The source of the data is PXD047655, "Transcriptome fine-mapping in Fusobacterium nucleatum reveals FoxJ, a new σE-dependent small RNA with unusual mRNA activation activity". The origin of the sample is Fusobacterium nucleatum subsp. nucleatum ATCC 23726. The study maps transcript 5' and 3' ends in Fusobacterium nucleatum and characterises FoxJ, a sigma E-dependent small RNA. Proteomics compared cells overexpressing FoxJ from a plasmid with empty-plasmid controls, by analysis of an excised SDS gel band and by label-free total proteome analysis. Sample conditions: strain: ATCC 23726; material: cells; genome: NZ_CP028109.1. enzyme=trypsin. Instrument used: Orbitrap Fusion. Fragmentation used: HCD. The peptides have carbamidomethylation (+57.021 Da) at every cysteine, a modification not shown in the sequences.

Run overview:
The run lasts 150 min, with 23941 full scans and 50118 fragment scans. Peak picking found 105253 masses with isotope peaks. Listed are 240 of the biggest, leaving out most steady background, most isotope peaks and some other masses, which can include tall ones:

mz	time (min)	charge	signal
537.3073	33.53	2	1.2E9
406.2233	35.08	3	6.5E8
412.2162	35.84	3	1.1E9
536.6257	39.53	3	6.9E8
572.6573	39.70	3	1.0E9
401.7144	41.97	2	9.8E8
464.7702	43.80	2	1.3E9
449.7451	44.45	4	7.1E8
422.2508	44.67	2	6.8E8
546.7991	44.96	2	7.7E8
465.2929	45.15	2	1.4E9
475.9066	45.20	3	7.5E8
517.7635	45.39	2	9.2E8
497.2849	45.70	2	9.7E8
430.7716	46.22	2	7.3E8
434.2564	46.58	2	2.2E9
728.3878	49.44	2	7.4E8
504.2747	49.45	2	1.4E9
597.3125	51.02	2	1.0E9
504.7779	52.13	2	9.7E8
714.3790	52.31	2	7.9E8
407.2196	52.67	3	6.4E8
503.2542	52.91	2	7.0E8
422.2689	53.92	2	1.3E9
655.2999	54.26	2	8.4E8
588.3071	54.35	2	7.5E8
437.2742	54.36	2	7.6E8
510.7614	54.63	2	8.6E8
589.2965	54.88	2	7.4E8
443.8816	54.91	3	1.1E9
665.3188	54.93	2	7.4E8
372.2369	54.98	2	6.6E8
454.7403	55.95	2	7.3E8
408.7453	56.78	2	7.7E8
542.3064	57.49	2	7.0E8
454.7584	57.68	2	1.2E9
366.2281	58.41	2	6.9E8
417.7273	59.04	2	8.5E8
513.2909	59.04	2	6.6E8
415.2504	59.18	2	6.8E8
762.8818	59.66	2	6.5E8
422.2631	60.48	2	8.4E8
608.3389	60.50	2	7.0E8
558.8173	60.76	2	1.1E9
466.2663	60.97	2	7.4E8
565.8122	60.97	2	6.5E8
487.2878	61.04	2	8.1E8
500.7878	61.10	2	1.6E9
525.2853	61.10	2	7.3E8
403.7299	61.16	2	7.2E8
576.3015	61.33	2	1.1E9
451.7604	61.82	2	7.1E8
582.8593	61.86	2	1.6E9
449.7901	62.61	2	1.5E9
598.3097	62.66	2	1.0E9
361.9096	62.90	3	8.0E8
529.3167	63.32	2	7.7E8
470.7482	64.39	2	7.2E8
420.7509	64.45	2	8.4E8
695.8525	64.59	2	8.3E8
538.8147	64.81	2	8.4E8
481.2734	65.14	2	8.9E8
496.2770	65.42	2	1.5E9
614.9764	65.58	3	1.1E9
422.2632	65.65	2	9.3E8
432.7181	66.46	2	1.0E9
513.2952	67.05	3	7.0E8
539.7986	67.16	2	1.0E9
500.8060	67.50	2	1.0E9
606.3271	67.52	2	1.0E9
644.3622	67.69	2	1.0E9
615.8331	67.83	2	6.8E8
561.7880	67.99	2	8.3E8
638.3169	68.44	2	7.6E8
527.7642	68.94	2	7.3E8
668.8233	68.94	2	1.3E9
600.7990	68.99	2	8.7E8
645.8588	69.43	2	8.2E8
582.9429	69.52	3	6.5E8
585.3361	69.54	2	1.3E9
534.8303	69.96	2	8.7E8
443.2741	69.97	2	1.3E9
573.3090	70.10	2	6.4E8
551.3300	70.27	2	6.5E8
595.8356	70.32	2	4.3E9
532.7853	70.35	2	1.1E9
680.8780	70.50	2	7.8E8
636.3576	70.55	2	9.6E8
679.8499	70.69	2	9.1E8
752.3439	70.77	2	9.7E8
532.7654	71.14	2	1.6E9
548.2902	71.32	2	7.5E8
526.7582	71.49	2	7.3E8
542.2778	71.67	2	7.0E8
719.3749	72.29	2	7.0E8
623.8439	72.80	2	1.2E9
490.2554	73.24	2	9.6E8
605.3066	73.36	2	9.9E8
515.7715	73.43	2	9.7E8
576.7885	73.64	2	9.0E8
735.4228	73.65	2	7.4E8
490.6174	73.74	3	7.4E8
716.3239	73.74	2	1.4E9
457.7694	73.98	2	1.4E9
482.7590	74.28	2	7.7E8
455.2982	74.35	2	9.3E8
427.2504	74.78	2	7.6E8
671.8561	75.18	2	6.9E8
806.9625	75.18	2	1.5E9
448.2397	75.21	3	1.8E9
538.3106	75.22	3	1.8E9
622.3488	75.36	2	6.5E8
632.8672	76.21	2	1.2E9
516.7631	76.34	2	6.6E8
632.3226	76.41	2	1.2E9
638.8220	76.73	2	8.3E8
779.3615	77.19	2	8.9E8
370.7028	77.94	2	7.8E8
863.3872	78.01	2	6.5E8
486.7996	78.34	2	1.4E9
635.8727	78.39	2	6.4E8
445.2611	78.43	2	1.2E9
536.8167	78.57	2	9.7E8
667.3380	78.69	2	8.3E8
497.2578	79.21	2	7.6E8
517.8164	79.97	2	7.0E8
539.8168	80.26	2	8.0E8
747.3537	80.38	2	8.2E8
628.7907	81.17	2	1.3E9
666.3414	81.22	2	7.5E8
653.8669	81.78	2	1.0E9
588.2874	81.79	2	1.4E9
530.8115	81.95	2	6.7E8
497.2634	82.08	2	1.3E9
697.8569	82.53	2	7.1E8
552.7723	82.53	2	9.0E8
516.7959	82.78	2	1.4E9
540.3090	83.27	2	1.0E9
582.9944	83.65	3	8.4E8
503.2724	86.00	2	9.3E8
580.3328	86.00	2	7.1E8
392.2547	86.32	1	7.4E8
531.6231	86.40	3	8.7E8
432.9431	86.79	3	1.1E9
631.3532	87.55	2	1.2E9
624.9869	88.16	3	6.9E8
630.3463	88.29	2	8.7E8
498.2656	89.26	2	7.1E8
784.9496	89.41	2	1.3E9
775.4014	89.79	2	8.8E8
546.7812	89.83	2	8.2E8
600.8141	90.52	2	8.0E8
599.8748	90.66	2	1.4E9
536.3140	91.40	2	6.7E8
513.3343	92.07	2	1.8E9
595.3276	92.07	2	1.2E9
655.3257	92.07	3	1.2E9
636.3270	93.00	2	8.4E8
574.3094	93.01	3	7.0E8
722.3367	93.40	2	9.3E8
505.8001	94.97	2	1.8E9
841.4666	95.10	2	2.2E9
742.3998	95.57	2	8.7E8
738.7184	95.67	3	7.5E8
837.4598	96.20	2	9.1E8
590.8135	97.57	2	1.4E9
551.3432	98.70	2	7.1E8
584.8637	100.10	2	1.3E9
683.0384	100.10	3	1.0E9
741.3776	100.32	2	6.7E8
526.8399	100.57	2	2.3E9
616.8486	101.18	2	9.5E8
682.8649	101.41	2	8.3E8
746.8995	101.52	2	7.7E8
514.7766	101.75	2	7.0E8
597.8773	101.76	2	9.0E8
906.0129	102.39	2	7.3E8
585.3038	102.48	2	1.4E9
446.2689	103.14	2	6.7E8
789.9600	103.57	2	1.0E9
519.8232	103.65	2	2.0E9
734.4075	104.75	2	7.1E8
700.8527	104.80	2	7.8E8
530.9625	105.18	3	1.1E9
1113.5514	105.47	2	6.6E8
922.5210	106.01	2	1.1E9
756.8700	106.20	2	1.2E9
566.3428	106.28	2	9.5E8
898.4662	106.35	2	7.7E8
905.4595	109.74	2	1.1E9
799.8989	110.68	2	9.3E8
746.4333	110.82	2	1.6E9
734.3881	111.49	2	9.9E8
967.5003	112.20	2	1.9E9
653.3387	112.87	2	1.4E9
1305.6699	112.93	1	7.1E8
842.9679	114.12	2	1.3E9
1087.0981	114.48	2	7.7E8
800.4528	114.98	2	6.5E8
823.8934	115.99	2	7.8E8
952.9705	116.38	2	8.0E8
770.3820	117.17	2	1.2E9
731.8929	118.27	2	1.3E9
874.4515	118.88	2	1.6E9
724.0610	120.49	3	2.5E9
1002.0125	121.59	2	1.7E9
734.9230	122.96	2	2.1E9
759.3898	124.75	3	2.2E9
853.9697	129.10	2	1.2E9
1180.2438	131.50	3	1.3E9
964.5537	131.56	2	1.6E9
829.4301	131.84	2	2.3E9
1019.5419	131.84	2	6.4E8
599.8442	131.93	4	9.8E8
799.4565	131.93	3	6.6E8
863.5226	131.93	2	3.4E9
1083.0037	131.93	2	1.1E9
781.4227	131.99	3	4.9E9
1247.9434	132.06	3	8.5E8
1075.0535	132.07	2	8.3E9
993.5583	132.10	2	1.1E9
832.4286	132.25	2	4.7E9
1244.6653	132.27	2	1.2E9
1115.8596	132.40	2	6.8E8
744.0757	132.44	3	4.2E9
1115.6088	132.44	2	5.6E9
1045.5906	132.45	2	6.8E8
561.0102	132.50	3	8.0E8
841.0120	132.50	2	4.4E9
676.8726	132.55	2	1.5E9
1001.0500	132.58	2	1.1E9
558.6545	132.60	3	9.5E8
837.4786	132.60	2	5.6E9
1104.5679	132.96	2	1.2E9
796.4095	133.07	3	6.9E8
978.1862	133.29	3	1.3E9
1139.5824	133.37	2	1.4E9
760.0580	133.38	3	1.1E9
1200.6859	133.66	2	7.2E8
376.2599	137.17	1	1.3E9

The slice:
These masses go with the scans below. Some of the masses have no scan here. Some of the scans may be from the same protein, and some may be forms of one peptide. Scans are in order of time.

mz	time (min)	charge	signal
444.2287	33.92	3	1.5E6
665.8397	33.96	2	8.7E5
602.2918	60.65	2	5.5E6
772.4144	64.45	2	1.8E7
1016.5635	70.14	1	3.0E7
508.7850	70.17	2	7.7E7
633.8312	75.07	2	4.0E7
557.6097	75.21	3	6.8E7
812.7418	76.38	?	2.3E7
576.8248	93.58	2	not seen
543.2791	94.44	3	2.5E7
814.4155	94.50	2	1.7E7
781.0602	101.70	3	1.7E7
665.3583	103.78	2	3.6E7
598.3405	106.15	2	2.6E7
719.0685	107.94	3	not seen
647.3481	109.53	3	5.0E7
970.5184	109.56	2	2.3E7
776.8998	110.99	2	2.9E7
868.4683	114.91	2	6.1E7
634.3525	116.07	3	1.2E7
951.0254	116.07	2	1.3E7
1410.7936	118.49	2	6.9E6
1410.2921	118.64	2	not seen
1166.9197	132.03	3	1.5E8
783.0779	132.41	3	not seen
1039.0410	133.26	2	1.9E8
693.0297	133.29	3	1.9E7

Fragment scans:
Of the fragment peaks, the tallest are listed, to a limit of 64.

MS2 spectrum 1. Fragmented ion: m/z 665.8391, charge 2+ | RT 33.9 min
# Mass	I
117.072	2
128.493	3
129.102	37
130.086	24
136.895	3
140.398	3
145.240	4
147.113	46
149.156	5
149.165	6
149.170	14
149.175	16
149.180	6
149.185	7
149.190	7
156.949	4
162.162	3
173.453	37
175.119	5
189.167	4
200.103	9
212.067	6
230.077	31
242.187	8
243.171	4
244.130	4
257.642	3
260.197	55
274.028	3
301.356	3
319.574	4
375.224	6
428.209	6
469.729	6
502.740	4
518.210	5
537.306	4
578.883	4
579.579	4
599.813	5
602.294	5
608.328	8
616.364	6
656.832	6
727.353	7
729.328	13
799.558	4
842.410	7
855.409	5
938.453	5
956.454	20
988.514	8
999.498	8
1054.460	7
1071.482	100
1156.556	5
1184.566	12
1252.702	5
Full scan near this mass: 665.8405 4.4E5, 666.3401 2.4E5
Sequence: DNINRNQTDLK (0.99)
What each peak is: 1071.48 b9, 260.20 y2, 147.11 y1, 129.10 y1-H2O, 230.08 b2, 130.09 y1-NH3, 956.45 b8, 1184.57 b10, 988.51 y8, 242.19 y2-H2O, 608.33 y10++, 1054.46 b9-NH3, 727.35 b6, 656.83 prec-H2O++, 212.07 b2-H2O, 428.21 b7++, 375.22 y3, 469.73 b8-H2O++, 938.45 b8-H2O, 855.41 b7, 599.81 y10-NH3++, 243.17 y2-NH3

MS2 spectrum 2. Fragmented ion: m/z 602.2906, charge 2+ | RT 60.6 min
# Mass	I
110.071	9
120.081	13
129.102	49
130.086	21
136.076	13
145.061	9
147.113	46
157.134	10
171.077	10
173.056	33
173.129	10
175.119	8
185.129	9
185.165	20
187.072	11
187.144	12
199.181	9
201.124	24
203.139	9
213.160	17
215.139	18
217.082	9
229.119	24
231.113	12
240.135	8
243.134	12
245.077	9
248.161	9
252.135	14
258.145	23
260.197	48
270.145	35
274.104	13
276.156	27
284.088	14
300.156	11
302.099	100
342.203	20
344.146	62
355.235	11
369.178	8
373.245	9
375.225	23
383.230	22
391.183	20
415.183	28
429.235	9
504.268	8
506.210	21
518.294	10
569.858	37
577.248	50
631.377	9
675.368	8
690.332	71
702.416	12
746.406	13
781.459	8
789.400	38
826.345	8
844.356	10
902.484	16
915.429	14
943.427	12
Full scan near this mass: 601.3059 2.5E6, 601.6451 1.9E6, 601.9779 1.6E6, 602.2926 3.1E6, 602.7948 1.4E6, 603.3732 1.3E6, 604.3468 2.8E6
Sequence: N(+0.98)GELVIADDEK (0.98)
What each peak is: 302.10 b3, 690.33 y6, 577.25 y5, 129.10 y1-H2O, 147.11 y1, 789.40 y7, 173.06 b2, 415.18 b4, 276.16 y2, 258.15 y2-H2O, 130.09 y1-NH3, 506.21 y4, 342.20 internal ELV, 391.18 y3, 185.17 internal LV-CO, 215.14 internal EL-CO, 213.16 internal LV, 902.48 y8, 284.09 b3-H2O, 274.10 a3, 243.13 internal EL, 300.16 internal GEL, 187.07 internal GE, 157.13 internal IA-CO, 245.08 internal DE, 145.06 a2, 217.08 internal DE-CO, 185.13 internal IA

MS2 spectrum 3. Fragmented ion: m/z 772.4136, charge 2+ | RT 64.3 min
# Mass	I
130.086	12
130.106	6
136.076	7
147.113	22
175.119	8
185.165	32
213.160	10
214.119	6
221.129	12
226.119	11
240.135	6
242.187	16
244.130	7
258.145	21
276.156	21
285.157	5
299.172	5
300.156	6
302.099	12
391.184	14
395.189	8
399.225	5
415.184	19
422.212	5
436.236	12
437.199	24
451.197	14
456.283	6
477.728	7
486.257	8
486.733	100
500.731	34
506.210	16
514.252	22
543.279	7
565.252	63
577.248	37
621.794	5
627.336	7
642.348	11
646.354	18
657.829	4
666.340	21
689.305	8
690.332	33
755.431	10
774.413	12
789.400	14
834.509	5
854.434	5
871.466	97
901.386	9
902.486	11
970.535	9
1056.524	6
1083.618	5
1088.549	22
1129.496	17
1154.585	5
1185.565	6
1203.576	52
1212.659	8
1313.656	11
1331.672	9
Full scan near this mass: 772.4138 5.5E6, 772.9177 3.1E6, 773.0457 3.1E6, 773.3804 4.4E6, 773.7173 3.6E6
Relative to scan 2, this peptide measures about 340.25 Da heavier. The peaks in common include scan 2's y1, y2, y3, y4, y5, y6, y7 and y8. Moved by the same mass: that scan's b3 to 642.35 (b6 here), b4 to 755.43 (b7 here).
Sequence: VLKN(+0.98)GELVIADDEK (0.99)
What each peak is: 1203.58 y11, 577.25 y5, 690.33 y6, 185.17 a2, 1088.55 y10, 147.11 y1, 258.15 y2-H2O, 666.34 y12++, 276.16 y2, 415.18 internal N(+0.98)GEL, 506.21 y4, 789.40 y7, 391.18 y3, 130.09 y1-NH3, 302.10 internal N(+0.98)GE, 1313.66 y12-H2O, 902.49 y8, 642.35 b6, 755.43 b7, 213.16 b2, 1331.67 y12, 456.28 b4, 1185.57 y11-H2O, 300.16 internal GEL, 399.23 internal GELV, 657.83 y12-NH3++

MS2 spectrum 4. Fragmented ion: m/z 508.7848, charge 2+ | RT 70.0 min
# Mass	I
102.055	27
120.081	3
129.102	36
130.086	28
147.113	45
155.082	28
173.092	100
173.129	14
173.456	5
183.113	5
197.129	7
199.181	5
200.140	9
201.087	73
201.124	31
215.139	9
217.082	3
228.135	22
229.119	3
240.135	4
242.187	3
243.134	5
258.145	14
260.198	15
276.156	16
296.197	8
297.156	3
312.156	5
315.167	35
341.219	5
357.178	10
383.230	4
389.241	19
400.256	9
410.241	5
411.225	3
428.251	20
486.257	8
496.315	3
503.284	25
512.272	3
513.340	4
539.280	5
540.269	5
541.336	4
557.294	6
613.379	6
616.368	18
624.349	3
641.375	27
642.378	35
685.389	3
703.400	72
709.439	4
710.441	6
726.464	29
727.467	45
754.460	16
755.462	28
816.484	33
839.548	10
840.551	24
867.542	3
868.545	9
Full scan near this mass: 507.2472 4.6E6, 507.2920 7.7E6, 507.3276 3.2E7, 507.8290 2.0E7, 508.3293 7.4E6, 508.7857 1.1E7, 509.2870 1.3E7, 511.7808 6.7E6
Sequence: AEISLNLEK (0.99)
What each peak is: 173.09 a2, 201.09 b2, 703.40 y6, 147.11 y1, 129.10 y1-H2O, 315.17 internal SLN, 816.48 y7, 201.12 internal IS, 130.09 y1-NH3, 102.06 imm(E), 503.28 y4, 228.14 internal LN, 428.25 internal ISLN, 389.24 y3, 616.37 y5, 276.16 y2, 173.13 internal IS-CO, 258.15 y2-H2O, 357.18 internal NLE, 200.14 internal LN-CO, 215.14 internal EI-CO, 486.26 y4-NH3, 243.13 internal EI, 341.22 internal LNL, 183.11 internal IS-H2O, 685.39 y6-H2O, 297.16 internal SLN-H2O

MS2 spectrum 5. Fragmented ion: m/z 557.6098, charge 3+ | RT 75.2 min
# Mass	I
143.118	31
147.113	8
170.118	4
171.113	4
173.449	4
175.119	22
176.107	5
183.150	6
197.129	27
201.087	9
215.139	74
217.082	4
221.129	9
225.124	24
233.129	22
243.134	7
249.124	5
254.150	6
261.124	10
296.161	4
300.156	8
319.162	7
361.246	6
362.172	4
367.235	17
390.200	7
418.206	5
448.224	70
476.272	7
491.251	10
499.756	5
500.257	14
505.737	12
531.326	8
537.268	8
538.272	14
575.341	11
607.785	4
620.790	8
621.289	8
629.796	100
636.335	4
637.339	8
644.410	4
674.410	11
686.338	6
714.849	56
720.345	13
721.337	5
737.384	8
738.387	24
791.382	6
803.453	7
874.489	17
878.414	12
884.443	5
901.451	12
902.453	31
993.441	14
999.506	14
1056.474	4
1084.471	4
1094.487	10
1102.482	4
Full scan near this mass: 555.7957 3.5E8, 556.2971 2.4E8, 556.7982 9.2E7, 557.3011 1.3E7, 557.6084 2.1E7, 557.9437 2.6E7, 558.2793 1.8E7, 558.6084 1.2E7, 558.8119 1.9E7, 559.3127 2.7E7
Sequence: ELGIFTDSAYRNER (0.99)
What each peak is: 629.80 y10++, 215.14 a2, 448.22 y7++, 714.85 y12++, 143.12 internal LG-CO, 225.12 b2-H2O, 175.12 y1, 993.44 y8-NH3, 720.35 y5-NH3, 505.74 y8++, 878.41 y7-NH3, 1094.49 y9-NH3, 221.13 internal FT-CO, 621.29 y10-H2O++ 13C, 300.16 b3, 620.79 y10-H2O++, 243.13 b2, 686.34 y11++, 791.38 y6-NH3, 249.12 internal FT, 418.21 y3, 171.11 internal LG, 217.08 internal TD

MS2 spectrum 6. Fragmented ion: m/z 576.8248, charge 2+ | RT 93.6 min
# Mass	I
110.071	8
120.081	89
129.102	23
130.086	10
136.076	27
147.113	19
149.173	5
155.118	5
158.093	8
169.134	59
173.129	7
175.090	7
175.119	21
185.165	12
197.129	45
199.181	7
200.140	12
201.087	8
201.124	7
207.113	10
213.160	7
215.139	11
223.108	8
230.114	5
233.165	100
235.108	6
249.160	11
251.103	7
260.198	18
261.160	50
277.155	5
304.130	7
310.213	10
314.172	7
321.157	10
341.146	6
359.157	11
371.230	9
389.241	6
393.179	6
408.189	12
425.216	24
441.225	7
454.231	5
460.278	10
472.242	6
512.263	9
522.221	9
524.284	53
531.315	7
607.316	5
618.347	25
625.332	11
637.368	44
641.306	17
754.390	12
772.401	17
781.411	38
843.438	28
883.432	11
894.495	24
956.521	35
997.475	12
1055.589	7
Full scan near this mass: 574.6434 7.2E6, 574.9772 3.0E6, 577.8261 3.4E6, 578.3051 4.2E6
Sequence: PVIAFSIYSR (0.99)
What each peak is: 120.08 imm(F), 169.13 a2, 197.13 b2, 956.52 y8, 843.44 y7, 136.08 imm(Y), 425.22 y3, 175.12 y1, 772.40 y6, 754.39 y6-H2O, 408.19 y3-NH3, 625.33 y5, 310.21 b3, 158.09 y1-NH3, 1055.59 y9, 607.32 y5-H2O

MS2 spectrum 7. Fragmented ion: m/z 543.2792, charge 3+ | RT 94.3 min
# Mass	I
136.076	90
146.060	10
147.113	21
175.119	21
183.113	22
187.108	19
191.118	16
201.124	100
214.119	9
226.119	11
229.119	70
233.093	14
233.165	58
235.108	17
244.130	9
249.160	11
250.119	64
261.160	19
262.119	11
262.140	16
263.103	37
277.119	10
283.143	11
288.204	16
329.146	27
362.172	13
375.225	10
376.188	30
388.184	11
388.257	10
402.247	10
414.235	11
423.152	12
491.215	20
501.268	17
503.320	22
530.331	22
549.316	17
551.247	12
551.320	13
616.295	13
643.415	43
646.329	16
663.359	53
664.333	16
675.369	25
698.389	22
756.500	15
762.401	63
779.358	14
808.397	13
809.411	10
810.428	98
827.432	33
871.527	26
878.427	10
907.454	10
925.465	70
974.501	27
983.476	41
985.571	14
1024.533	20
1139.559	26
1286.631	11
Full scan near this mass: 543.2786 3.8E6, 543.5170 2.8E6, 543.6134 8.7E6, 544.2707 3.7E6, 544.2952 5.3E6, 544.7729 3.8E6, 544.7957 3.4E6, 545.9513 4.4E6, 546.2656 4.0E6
Sequence: IDIFDVYSGDKIDK (0.99)
What each peak is: 201.12 a2, 136.08 imm(Y), 229.12 b2, 925.47 y8, 762.40 y7, 376.19 internal DIF, 1139.56 y10, 675.37 y6, 503.32 y4, 147.11 y1, 1024.53 y9, 491.22 internal DIFD, 262.14 y2, 362.17 internal FDV, 423.15 internal YSGD, 388.18 internal SGDK, 1286.63 y11, 414.24 internal GDKI, 375.23 y3, 907.45 y8-H2O, 244.13 y2-H2O
Likely also present: NYFNFLNR, 2+, precursor 544.27. Ions: 175.12 y1, 402.25 y3, 549.32 y4, 663.36 y5, 810.43 y6

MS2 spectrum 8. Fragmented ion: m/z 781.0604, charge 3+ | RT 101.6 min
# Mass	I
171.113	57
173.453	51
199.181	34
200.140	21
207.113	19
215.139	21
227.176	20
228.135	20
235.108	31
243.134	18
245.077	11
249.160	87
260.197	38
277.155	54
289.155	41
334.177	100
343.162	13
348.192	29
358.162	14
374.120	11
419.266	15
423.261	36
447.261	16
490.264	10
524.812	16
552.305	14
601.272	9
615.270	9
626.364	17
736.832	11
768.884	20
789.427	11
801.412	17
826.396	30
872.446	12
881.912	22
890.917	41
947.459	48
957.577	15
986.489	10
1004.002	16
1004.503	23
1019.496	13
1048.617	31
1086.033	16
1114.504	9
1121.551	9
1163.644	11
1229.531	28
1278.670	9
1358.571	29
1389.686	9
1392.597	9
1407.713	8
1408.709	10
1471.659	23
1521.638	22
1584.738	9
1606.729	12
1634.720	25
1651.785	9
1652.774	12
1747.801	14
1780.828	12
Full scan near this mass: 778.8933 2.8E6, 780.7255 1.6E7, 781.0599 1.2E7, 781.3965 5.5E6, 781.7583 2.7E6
Sequence: unidentified
Some peaks fit a peptide that may have been co-isolated: VAYLIEDEEDDIRNIEYIK, 3+, precursor 780.73. Ions: 171.11 b2, 260.20 y2, 334.18 b3, 423.26 y3, 447.26 b4, 552.31 y4, 1048.62 y8, 1163.64 y9, 1278.67 y10, 1407.71 y11, 1651.79 y13, 1780.83 y14

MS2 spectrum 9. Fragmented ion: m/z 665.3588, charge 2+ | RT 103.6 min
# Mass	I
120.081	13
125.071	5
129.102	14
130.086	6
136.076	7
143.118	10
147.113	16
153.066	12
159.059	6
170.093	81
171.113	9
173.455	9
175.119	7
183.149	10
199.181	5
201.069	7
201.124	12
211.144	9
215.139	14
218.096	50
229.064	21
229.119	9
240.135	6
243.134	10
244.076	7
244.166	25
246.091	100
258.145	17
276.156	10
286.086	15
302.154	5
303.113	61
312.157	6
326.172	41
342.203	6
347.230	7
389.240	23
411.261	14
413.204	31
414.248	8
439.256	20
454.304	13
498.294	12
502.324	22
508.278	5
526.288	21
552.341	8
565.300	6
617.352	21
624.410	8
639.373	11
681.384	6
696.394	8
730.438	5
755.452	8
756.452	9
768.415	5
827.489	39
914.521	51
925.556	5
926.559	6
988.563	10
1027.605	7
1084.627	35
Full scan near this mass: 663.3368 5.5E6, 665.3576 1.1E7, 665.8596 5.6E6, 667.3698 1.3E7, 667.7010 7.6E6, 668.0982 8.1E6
Sequence: NMGISPIDILEK (0.99)
What each peak is: 246.09 b2, 303.11 b3, 914.52 y8, 218.10 a2, 326.17 internal PID, 827.49 y7, 1084.63 y10, 413.20 internal SPID, 389.24 y3, 502.32 y4, 229.06 b2-NH3, 617.35 y5, 439.26 internal PIDI, 258.15 y2-H2O, 147.11 y1, 286.09 b3-NH3, 215.14 internal LE-CO, 411.26 internal ISPI, 129.10 y1-H2O, 201.12 internal IS, 243.13 internal LE, 183.15 internal PI-CO, 276.16 y2, 143.12 internal GI-CO, 171.11 internal GI, 211.14 internal PI, 229.12 internal ID, 552.34 internal PIDIL, 414.25 y7++, 1027.61 y9, 130.09 y1-NH3, 342.20 internal IDI, 681.38 internal PIDILE, 730.44 y6, 302.15 internal MGI

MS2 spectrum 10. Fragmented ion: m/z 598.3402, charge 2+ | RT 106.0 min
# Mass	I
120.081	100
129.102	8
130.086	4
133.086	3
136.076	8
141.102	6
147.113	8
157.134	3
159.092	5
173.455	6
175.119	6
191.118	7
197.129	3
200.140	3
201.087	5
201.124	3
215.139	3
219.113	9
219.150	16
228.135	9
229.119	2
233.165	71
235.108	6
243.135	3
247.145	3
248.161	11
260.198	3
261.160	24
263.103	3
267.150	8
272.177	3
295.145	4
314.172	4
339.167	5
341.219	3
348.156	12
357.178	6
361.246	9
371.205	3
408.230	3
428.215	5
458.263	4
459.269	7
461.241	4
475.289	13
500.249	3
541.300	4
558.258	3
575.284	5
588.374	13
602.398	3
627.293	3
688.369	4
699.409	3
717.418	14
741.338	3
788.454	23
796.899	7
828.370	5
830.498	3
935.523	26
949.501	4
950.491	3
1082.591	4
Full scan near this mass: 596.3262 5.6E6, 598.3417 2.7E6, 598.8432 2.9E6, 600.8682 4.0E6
Sequence: LFFAELNLTK (0.50); or LFFAEINLTK (0.50)
Leucine and isoleucine cannot be told apart here.
What each peak is, assuming the first: 120.08 imm(F), 233.17 a2, 935.52 y8, 261.16 b2, 788.45 y7, 717.42 y6, 475.29 y4, 588.37 y5, 348.16 internal FAE, 248.16 y2, 228.14 internal LN, 219.11 internal FA, 361.25 y3, 267.15 internal FF-CO, 147.11 y1, 129.10 y1-H2O, 191.12 internal FA-CO, 357.18 internal ELN, 339.17 internal ELN-H2O, 428.22 internal AELN, 201.09 internal AE, 1082.59 y9, 461.24 internal FAEL, 295.15 internal FF, 458.26 y4-NH3, 314.17 internal AEL, 130.09 y1-NH3, 200.14 internal LN-CO, 215.14 internal LT, 699.41 y6-H2O, 243.14 internal EL, 341.22 internal LNL, 197.13 internal LT-H2O, 408.23 b3

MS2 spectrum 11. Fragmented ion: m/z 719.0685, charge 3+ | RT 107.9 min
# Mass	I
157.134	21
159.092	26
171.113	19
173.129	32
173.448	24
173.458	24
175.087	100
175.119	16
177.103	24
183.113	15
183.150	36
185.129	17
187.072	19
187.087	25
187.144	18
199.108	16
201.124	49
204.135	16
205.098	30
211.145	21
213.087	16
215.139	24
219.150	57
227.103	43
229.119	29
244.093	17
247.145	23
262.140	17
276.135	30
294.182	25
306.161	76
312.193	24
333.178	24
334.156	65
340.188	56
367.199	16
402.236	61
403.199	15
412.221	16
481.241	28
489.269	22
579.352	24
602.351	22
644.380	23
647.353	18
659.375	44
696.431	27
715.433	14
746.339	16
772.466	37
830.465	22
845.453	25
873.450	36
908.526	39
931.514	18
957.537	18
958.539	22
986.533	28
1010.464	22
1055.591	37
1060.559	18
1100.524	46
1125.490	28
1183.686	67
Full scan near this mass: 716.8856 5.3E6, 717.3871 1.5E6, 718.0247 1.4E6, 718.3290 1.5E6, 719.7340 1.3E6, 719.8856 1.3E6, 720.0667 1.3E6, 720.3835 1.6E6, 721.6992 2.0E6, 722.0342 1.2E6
Sequence: unknown

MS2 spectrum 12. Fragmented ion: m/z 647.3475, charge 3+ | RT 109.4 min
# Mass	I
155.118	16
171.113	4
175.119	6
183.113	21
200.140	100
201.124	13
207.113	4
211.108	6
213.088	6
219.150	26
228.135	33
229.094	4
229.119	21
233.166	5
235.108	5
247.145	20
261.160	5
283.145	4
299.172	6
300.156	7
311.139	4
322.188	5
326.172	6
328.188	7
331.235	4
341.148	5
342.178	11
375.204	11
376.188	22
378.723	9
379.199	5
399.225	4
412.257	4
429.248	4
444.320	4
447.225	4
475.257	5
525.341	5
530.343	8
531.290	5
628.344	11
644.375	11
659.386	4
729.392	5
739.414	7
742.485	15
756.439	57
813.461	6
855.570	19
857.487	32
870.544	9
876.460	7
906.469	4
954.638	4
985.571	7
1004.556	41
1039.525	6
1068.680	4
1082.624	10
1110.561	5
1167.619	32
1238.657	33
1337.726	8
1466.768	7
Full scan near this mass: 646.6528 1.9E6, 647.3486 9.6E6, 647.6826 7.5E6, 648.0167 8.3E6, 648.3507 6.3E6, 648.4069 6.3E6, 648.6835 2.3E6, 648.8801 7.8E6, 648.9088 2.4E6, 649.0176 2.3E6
Sequence: NIFVEVAYFTPENIRK (0.99)
What each peak is: 200.14 a2, 756.44 y6, 1004.56 y8, 1238.66 y10, 228.14 b2, 1167.62 y9, 857.49 y7, 219.15 internal FV-CO, 376.19 internal FVE, 229.12 internal VE, 247.15 internal FV, 201.12 internal VE-CO, 375.20 b3, 378.72 y6++, 530.34 y4, 1337.73 y11, 328.19 internal VEV, 300.16 internal EVA, 1466.77 y12, 739.41 y6-NH3, 211.11 b2-NH3, 233.17 internal IF-CO, 261.16 internal IF, 475.26 internal FVEV, 341.15 internal PEN, 235.11 internal AY, 429.25 y7++, 659.39 y5, 311.14 internal YF, 283.15 internal YF-CO, 399.23 internal VEVA, 207.11 internal AY-CO, 171.11 internal VA

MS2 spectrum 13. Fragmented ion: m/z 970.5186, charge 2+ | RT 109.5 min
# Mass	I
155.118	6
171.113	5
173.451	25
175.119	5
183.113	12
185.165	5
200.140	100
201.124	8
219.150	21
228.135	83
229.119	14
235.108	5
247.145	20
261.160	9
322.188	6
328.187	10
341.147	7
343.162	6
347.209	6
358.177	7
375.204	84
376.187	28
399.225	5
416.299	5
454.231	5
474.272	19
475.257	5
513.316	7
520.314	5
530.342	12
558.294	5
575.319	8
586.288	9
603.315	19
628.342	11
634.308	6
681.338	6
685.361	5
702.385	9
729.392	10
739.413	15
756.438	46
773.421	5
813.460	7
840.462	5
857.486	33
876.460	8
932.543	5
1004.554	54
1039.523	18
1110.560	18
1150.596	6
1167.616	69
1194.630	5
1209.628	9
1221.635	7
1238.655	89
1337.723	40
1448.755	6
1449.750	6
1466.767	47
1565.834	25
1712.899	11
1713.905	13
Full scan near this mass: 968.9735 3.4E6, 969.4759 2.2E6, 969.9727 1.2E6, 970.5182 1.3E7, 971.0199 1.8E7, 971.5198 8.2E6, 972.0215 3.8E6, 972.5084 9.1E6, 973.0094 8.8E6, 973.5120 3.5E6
The same neutral mass as scan 12, in a different charge state and at about the same time. The peaks in common include that scan's y4, y6, y7, y8, y9, y10, y11 and y12.
Sequence: NIFVEVAYFTPENIRK (0.99)
What each peak is: 200.14 a2, 1238.66 y10, 375.20 b3, 228.14 b2, 1167.62 y9, 1004.55 y8, 1466.77 y12, 756.44 y6, 1337.72 y11, 857.49 y7, 376.19 internal FVE, 1565.83 y13, 219.15 internal FV-CO, 247.15 internal FV, 603.32 b5, 474.27 b4, 739.41 y6-NH3, 229.12 internal VE, 1713.91 y14 13C, 530.34 y4, 1712.90 y14, 328.19 internal VEV, 586.29 b5-NH3, 702.39 b6, 261.16 internal IF, 575.32 a5, 201.12 internal VE-CO, 1221.64 y10-NH3, 513.32 y4-NH3, 358.18 b3-NH3, 341.15 internal PEN, 347.21 a3, 1449.75 y12-NH3, 1150.60 y9-NH3, 1448.76 y12-H2O, 840.46 y7-NH3, 171.11 internal VA, 454.23 internal PENI, 475.26 internal FVEV, 685.36 b6-NH3, 235.11 internal AY, 773.42 b7, 399.23 internal VEVA, 416.30 y3

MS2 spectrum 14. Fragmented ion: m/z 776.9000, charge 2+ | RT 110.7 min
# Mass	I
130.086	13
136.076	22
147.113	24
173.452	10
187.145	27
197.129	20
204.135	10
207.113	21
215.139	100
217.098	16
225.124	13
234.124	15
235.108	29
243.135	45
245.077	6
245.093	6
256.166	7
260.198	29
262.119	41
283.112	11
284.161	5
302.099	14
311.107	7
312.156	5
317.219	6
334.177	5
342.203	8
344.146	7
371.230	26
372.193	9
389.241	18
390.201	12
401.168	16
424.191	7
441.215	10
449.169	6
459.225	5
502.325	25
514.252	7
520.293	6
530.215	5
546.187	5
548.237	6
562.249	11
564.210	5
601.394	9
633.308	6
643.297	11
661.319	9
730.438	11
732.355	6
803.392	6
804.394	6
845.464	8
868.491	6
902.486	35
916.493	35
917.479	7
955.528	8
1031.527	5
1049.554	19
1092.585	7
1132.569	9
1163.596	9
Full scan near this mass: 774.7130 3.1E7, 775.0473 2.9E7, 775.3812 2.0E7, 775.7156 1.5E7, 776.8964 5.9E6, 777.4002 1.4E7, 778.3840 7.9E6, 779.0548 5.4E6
Sequence: ELFNFGDEVIEIK (0.50); or EIFNFGDEVIEIK (0.50)
Leucine and isoleucine cannot be told apart here.
What each peak is, assuming the first: 215.14 a2, 243.14 b2, 262.12 internal FN, 902.49 y8, 260.20 y2, 371.23 y3-H2O, 502.33 y4, 147.11 y1, 1049.55 y9, 389.24 y3, 401.17 internal GDEV, 234.12 internal FN-CO, 302.10 internal GDE, 225.12 b2-H2O, 130.09 y1-NH3, 390.20 b3, 730.44 y6, 1163.60 y10, 372.19 b3-H2O, 601.39 y5, 845.46 y7, 342.20 internal EVI, 344.15 internal DEV, 633.31 b5-H2O, 245.08 internal DE, 449.17 internal FGDE

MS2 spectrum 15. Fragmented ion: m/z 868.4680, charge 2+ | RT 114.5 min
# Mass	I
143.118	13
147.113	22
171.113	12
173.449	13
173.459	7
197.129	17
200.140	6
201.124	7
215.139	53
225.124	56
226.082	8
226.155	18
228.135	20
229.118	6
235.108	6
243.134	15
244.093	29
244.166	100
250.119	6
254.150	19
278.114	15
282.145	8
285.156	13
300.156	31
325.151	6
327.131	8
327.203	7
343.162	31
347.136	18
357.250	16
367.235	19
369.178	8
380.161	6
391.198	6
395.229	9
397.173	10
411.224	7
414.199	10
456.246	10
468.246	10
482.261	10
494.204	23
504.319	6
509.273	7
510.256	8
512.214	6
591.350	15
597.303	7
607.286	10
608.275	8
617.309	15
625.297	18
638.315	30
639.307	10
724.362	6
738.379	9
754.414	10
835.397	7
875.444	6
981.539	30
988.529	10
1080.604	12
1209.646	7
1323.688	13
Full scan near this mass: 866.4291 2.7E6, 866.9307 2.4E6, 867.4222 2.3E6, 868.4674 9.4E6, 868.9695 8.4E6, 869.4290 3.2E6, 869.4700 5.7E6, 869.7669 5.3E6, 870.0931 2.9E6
Sequence: ELGLNEVINYSFIPK (0.99)
What each peak is: 244.17 y2, 225.12 b2-H2O, 215.14 a2, 300.16 b3, 638.32 b6-H2O, 981.54 y8, 244.09 internal NE, 147.11 y1, 228.14 internal LN, 226.16 y2-H2O, 357.25 y3, 243.13 b2, 278.11 internal NY, 591.35 y5, 143.12 internal LG-CO, 285.16 internal GLN, 1323.69 y11, 171.11 internal LG, 1080.60 y9, 414.20 internal GLNE, 754.41 y6, 395.23 b4-H2O, 282.15 b3-H2O, 510.26 b5-NH3, 226.08 internal NE-H2O, 327.20 internal VIN, 1209.65 y10, 509.27 b5-H2O, 200.14 internal LN-CO, 504.32 y4, 391.20 internal INY, 512.21 internal NYSF, 235.11 internal SF, 250.12 internal NY-CO
Likely also present: LDNLCAFLDSNNLQIDGNVTEIK, 3+, precursor 869.43. Ions: 229.12 b2, 343.16 b3, 456.25 b4, 875.44 y8, 988.53 y9

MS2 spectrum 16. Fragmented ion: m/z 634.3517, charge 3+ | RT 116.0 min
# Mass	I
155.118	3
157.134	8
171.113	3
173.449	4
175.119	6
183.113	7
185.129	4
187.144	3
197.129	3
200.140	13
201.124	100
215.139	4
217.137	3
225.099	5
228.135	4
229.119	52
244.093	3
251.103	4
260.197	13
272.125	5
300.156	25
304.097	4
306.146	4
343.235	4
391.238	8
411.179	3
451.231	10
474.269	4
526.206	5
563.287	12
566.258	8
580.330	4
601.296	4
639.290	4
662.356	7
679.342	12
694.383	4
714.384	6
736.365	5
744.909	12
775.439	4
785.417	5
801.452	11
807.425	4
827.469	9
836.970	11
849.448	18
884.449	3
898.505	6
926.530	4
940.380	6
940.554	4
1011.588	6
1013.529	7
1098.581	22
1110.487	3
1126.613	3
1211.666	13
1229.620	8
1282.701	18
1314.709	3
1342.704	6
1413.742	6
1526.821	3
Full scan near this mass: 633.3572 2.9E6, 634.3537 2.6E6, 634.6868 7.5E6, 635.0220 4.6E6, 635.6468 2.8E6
Sequence: DLAITLDRDILVGDMIK (0.99)
What each peak is: 201.12 a2, 229.12 b2, 300.16 b3, 260.20 y2, 744.91 y13++, 563.29 y5, 801.45 y14++, 836.97 y15++, 157.13 internal LA-CO, 391.24 y3, 1013.53 b9, 662.36 y6, 898.51 b8, 272.13 internal VGD, 775.44 y7, 215.14 internal IT, 694.38 y12++, 580.33 y10++, 304.10 internal GDM, 185.13 internal LA, 1126.61 b10, 187.14 internal IT-CO, 197.13 internal IT-H2O

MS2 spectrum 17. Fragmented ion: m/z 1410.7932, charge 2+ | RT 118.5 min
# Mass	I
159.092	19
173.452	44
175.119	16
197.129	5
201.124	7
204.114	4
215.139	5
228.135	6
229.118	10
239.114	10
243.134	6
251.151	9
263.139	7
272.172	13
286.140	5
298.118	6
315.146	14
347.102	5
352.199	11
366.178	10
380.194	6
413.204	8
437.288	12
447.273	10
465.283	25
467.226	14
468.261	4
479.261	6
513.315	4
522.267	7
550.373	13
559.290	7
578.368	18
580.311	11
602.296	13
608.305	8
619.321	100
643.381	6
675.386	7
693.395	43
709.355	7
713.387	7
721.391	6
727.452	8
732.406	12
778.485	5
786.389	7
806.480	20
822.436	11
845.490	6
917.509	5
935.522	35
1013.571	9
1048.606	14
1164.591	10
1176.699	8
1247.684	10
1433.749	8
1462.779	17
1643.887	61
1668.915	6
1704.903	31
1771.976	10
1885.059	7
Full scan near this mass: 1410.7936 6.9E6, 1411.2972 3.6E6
Sequence: ILTHLDIELKPLGEGTMLLIPPSYR via the M+1 peak (0.99)
What each peak is: 619.32 y5, 1643.89 y15, 693.40 b6, 935.52 b8, 465.28 b4, 806.48 b7, 578.37 b5, 175.12 y1, 1048.61 b9, 467.23 internal THLD, 550.37 a5, 602.30 y5-NH3, 437.29 a4, 732.41 y6, 352.20 internal LTH, 447.27 b4-H2O, 366.18 internal HLD, 1771.98 y16, 1247.68 y11, 239.11 internal TH, 229.12 internal LD, 251.15 internal HL, 1176.70 b10, 1433.75 y13, 201.12 internal LD-CO, 675.39 b6-H2O, 1885.06 y17, 522.27 y4, 479.26 internal HLDI, 243.13 internal IE, 845.49 y7, 778.49 a7, 215.14 internal LT, 917.51 b8-H2O, 197.13 internal LT-H2O

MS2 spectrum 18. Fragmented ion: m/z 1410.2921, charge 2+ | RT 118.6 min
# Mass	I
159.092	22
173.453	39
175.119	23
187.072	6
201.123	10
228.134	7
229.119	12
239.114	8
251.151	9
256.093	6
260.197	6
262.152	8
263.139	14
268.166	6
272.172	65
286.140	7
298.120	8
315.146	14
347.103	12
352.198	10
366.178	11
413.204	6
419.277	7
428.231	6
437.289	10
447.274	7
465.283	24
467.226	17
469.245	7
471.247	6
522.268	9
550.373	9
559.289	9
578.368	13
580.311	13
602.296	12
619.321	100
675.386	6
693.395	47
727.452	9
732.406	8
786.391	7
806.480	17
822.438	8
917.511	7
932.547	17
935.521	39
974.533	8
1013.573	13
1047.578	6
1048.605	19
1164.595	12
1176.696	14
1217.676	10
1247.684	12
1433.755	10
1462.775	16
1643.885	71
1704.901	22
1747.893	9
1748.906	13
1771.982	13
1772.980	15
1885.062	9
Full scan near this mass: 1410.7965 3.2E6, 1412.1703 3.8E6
Sequence: ILTHLDIELKPLGEGTMLLIPPSYR (0.99)
What each peak is: 619.32 y5, 1643.89 y15, 693.40 b6, 935.52 b8, 465.28 b4, 175.12 y1, 1048.61 b9, 806.48 b7, 467.23 internal THLD, 1772.98 y16 13C, 1176.70 b10, 578.37 b5, 1771.98 y16, 1247.68 y11, 229.12 internal LD, 602.30 y5-NH3, 366.18 internal HLD, 201.12 internal LD-CO, 1433.76 y13, 437.29 a4, 352.20 internal LTH, 251.15 internal HL, 550.37 a5, 522.27 y4, 1885.06 y17, 239.11 internal TH, 732.41 y6, 447.27 b4-H2O, 917.51 b8-H2O, 187.07 internal GE, 675.39 b6-H2O, 471.25 internal LDIE, 268.17 internal PLG

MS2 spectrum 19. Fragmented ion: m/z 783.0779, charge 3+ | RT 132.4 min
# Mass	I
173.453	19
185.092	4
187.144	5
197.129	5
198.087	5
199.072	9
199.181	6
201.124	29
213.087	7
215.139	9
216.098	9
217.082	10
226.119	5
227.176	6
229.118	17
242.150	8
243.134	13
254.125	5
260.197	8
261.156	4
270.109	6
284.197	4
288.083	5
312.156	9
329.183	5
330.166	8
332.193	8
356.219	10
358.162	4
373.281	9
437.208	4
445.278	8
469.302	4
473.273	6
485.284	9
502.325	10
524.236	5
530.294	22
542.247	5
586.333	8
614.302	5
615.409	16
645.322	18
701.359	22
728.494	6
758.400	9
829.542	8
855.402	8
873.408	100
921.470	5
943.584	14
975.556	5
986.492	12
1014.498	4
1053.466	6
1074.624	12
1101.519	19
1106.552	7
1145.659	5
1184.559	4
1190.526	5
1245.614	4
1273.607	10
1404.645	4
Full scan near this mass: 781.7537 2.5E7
Sequence: NRTLTDGDIDTAMNTILELIK (0.99)
What each peak is: 873.41 b8, 201.12 internal DI-CO, 701.36 b6, 1101.52 b10, 229.12 internal DI, 615.41 y5, 943.58 y8, 243.13 internal LE, 1074.62 y9, 986.49 b9, 217.08 internal TD, 502.33 y4, 1273.61 b12, 356.22 internal ILE, 485.28 b4, 373.28 y3, 312.16 internal LTD-H2O, 199.07 internal TD-H2O, 216.10 internal NT, 215.14 internal TL, 855.40 b8-H2O, 260.20 y2, 330.17 internal LTD, 829.54 y7, 586.33 b5, 728.49 y6, 199.18 internal IL-CO, 227.18 internal IL, 187.14 y3++, 329.18 internal NTI, 197.13 internal TL-H2O, 1145.66 y10, 198.09 internal NT-H2O, 254.13 b2-NH3, 288.08 internal DGD, 1184.56 b11-H2O, 1245.61 a12, 437.21 b8++, 469.30 internal ILEL, 1404.65 b13

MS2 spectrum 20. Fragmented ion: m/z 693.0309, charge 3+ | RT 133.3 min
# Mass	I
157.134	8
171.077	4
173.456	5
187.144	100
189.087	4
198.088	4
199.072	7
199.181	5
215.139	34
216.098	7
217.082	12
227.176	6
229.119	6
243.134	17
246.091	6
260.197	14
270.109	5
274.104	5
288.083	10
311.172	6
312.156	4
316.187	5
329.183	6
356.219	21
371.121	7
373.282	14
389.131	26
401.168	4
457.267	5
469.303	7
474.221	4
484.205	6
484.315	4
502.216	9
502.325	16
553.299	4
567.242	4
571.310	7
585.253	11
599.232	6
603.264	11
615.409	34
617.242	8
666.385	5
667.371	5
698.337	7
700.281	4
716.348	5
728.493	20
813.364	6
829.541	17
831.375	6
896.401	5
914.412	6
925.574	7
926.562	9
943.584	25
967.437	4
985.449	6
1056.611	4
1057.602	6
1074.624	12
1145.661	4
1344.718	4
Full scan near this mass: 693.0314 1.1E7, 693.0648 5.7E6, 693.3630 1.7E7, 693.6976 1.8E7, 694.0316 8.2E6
Against scan 19, this peptide measures about 270.14 Da lighter. Shared peaks include scan 19's y3++, y4, y5, y6, y7, y8, y9 and y10. Moved by the same mass: scan 19's b4 to 215.14 (b2 here), b5 to 316.19 (b3 here), b8 to 603.26 (b6 here), b9 to 716.35 (b7 here), b10 to 831.38 (b8 here).
Sequence: TLTDGDIDTAMNTILELIK (0.99)
What each peak is: 187.14 y3++, 615.41 y5, 215.14 b2, 389.13 internal TDGD, 943.58 y8, 356.22 internal ILE, 728.49 y6, 243.13 internal LE, 829.54 y7, 502.33 y4, 373.28 y3, 260.20 y2, 217.08 internal TD, 1074.62 y9, 603.26 b6, 585.25 b6-H2O, 288.08 internal DGD, 926.56 y8-NH3, 199.07 internal TD-H2O, 698.34 b7-H2O, 469.30 internal ILEL, 216.10 internal NT, 925.57 y8-H2O, 914.41 b9-H2O, 831.38 b8, 1057.60 y9-NH3, 246.09 internal MN, 985.45 b10-H2O, 329.18 internal NTI, 229.12 internal DI, 813.36 b8-H2O, 227.18 internal IL, 311.17 internal NTI-H2O, 457.27 internal TILE, 199.18 internal IL-CO, 716.35 b7, 316.19 b3, 274.10 internal TDG, 484.32 y4-H2O, 198.09 internal NT-H2O, 1056.61 y9-H2O, 1145.66 y10, 401.17 internal DGDI, 1344.72 y12-NH3, 189.09 internal TD-CO

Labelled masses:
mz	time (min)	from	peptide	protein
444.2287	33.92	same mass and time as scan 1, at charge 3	DNINRNQTDLK	pheT
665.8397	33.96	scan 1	DNINRNQTDLK	pheT
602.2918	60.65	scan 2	N(+0.98)GELVIADDEK	pheT
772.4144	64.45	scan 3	VLKN(+0.98)GELVIADDEK	pheT
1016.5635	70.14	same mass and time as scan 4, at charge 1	AEISLNLEK	pheT
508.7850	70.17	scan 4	AEISLNLEK	pheT
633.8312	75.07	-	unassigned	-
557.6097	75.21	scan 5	ELGIFTDSAYRNER	pheT
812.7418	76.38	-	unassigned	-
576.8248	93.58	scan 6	PVIAFSIYSR	Heptosyltransferase (D5RA34)
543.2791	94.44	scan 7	IDIFDVYSGDKIDK	pheT
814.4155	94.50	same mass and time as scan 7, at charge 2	IDIFDVYSGDKIDK	pheT
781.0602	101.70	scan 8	unassigned	-
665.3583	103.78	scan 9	NMGISPIDILEK	Heptosyltransferase (D5RA34)
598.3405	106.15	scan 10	LFFAELNLTK (I or L uncertain)	pheT
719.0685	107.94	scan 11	unassigned	-
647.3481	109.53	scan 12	NIFVEVAYFTPENIRK	pheT
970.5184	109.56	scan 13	NIFVEVAYFTPENIRK	pheT
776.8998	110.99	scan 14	ELFNFGDEVIEIK (I or L uncertain)	pheT
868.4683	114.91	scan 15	ELGLNEVINYSFIPK	pheT
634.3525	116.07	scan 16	DLAITLDRDILVGDMIK	pheT
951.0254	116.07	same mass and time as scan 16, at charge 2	DLAITLDRDILVGDMIK	pheT
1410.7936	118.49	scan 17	ILTHLDIELKPLGEGTMLLIPPSYR via the M+1 peak	pheT
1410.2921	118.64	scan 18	ILTHLDIELKPLGEGTMLLIPPSYR	pheT
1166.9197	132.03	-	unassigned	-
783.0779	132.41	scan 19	NRTLTDGDIDTAMNTILELIK	pheT
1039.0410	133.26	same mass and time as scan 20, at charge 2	TLTDGDIDTAMNTILELIK	pheT
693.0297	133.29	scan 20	TLTDGDIDTAMNTILELIK	pheT

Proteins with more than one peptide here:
- Scans 1, 2, 3, 4, 5, 7, 10, 12, 13, 14, 15, 16, 17, 18, 19 and 20: 14 peptides of Phenylalanine--tRNA ligase beta subunit (pheT, Q8RHB5). These scans cover residues 297-310, 331-346, 350-363, 404-412, 429-453, 505-519, 523-535, 559-569, 681-690, 713-729, 741-754 and 769-789 of its 798 residues.
- Scans 6 and 9: 2 peptides of Heptosyltransferase (HMPREF0397_0069, D5RA34). These scans cover residues 187-196 and 308-319 of its 358 residues.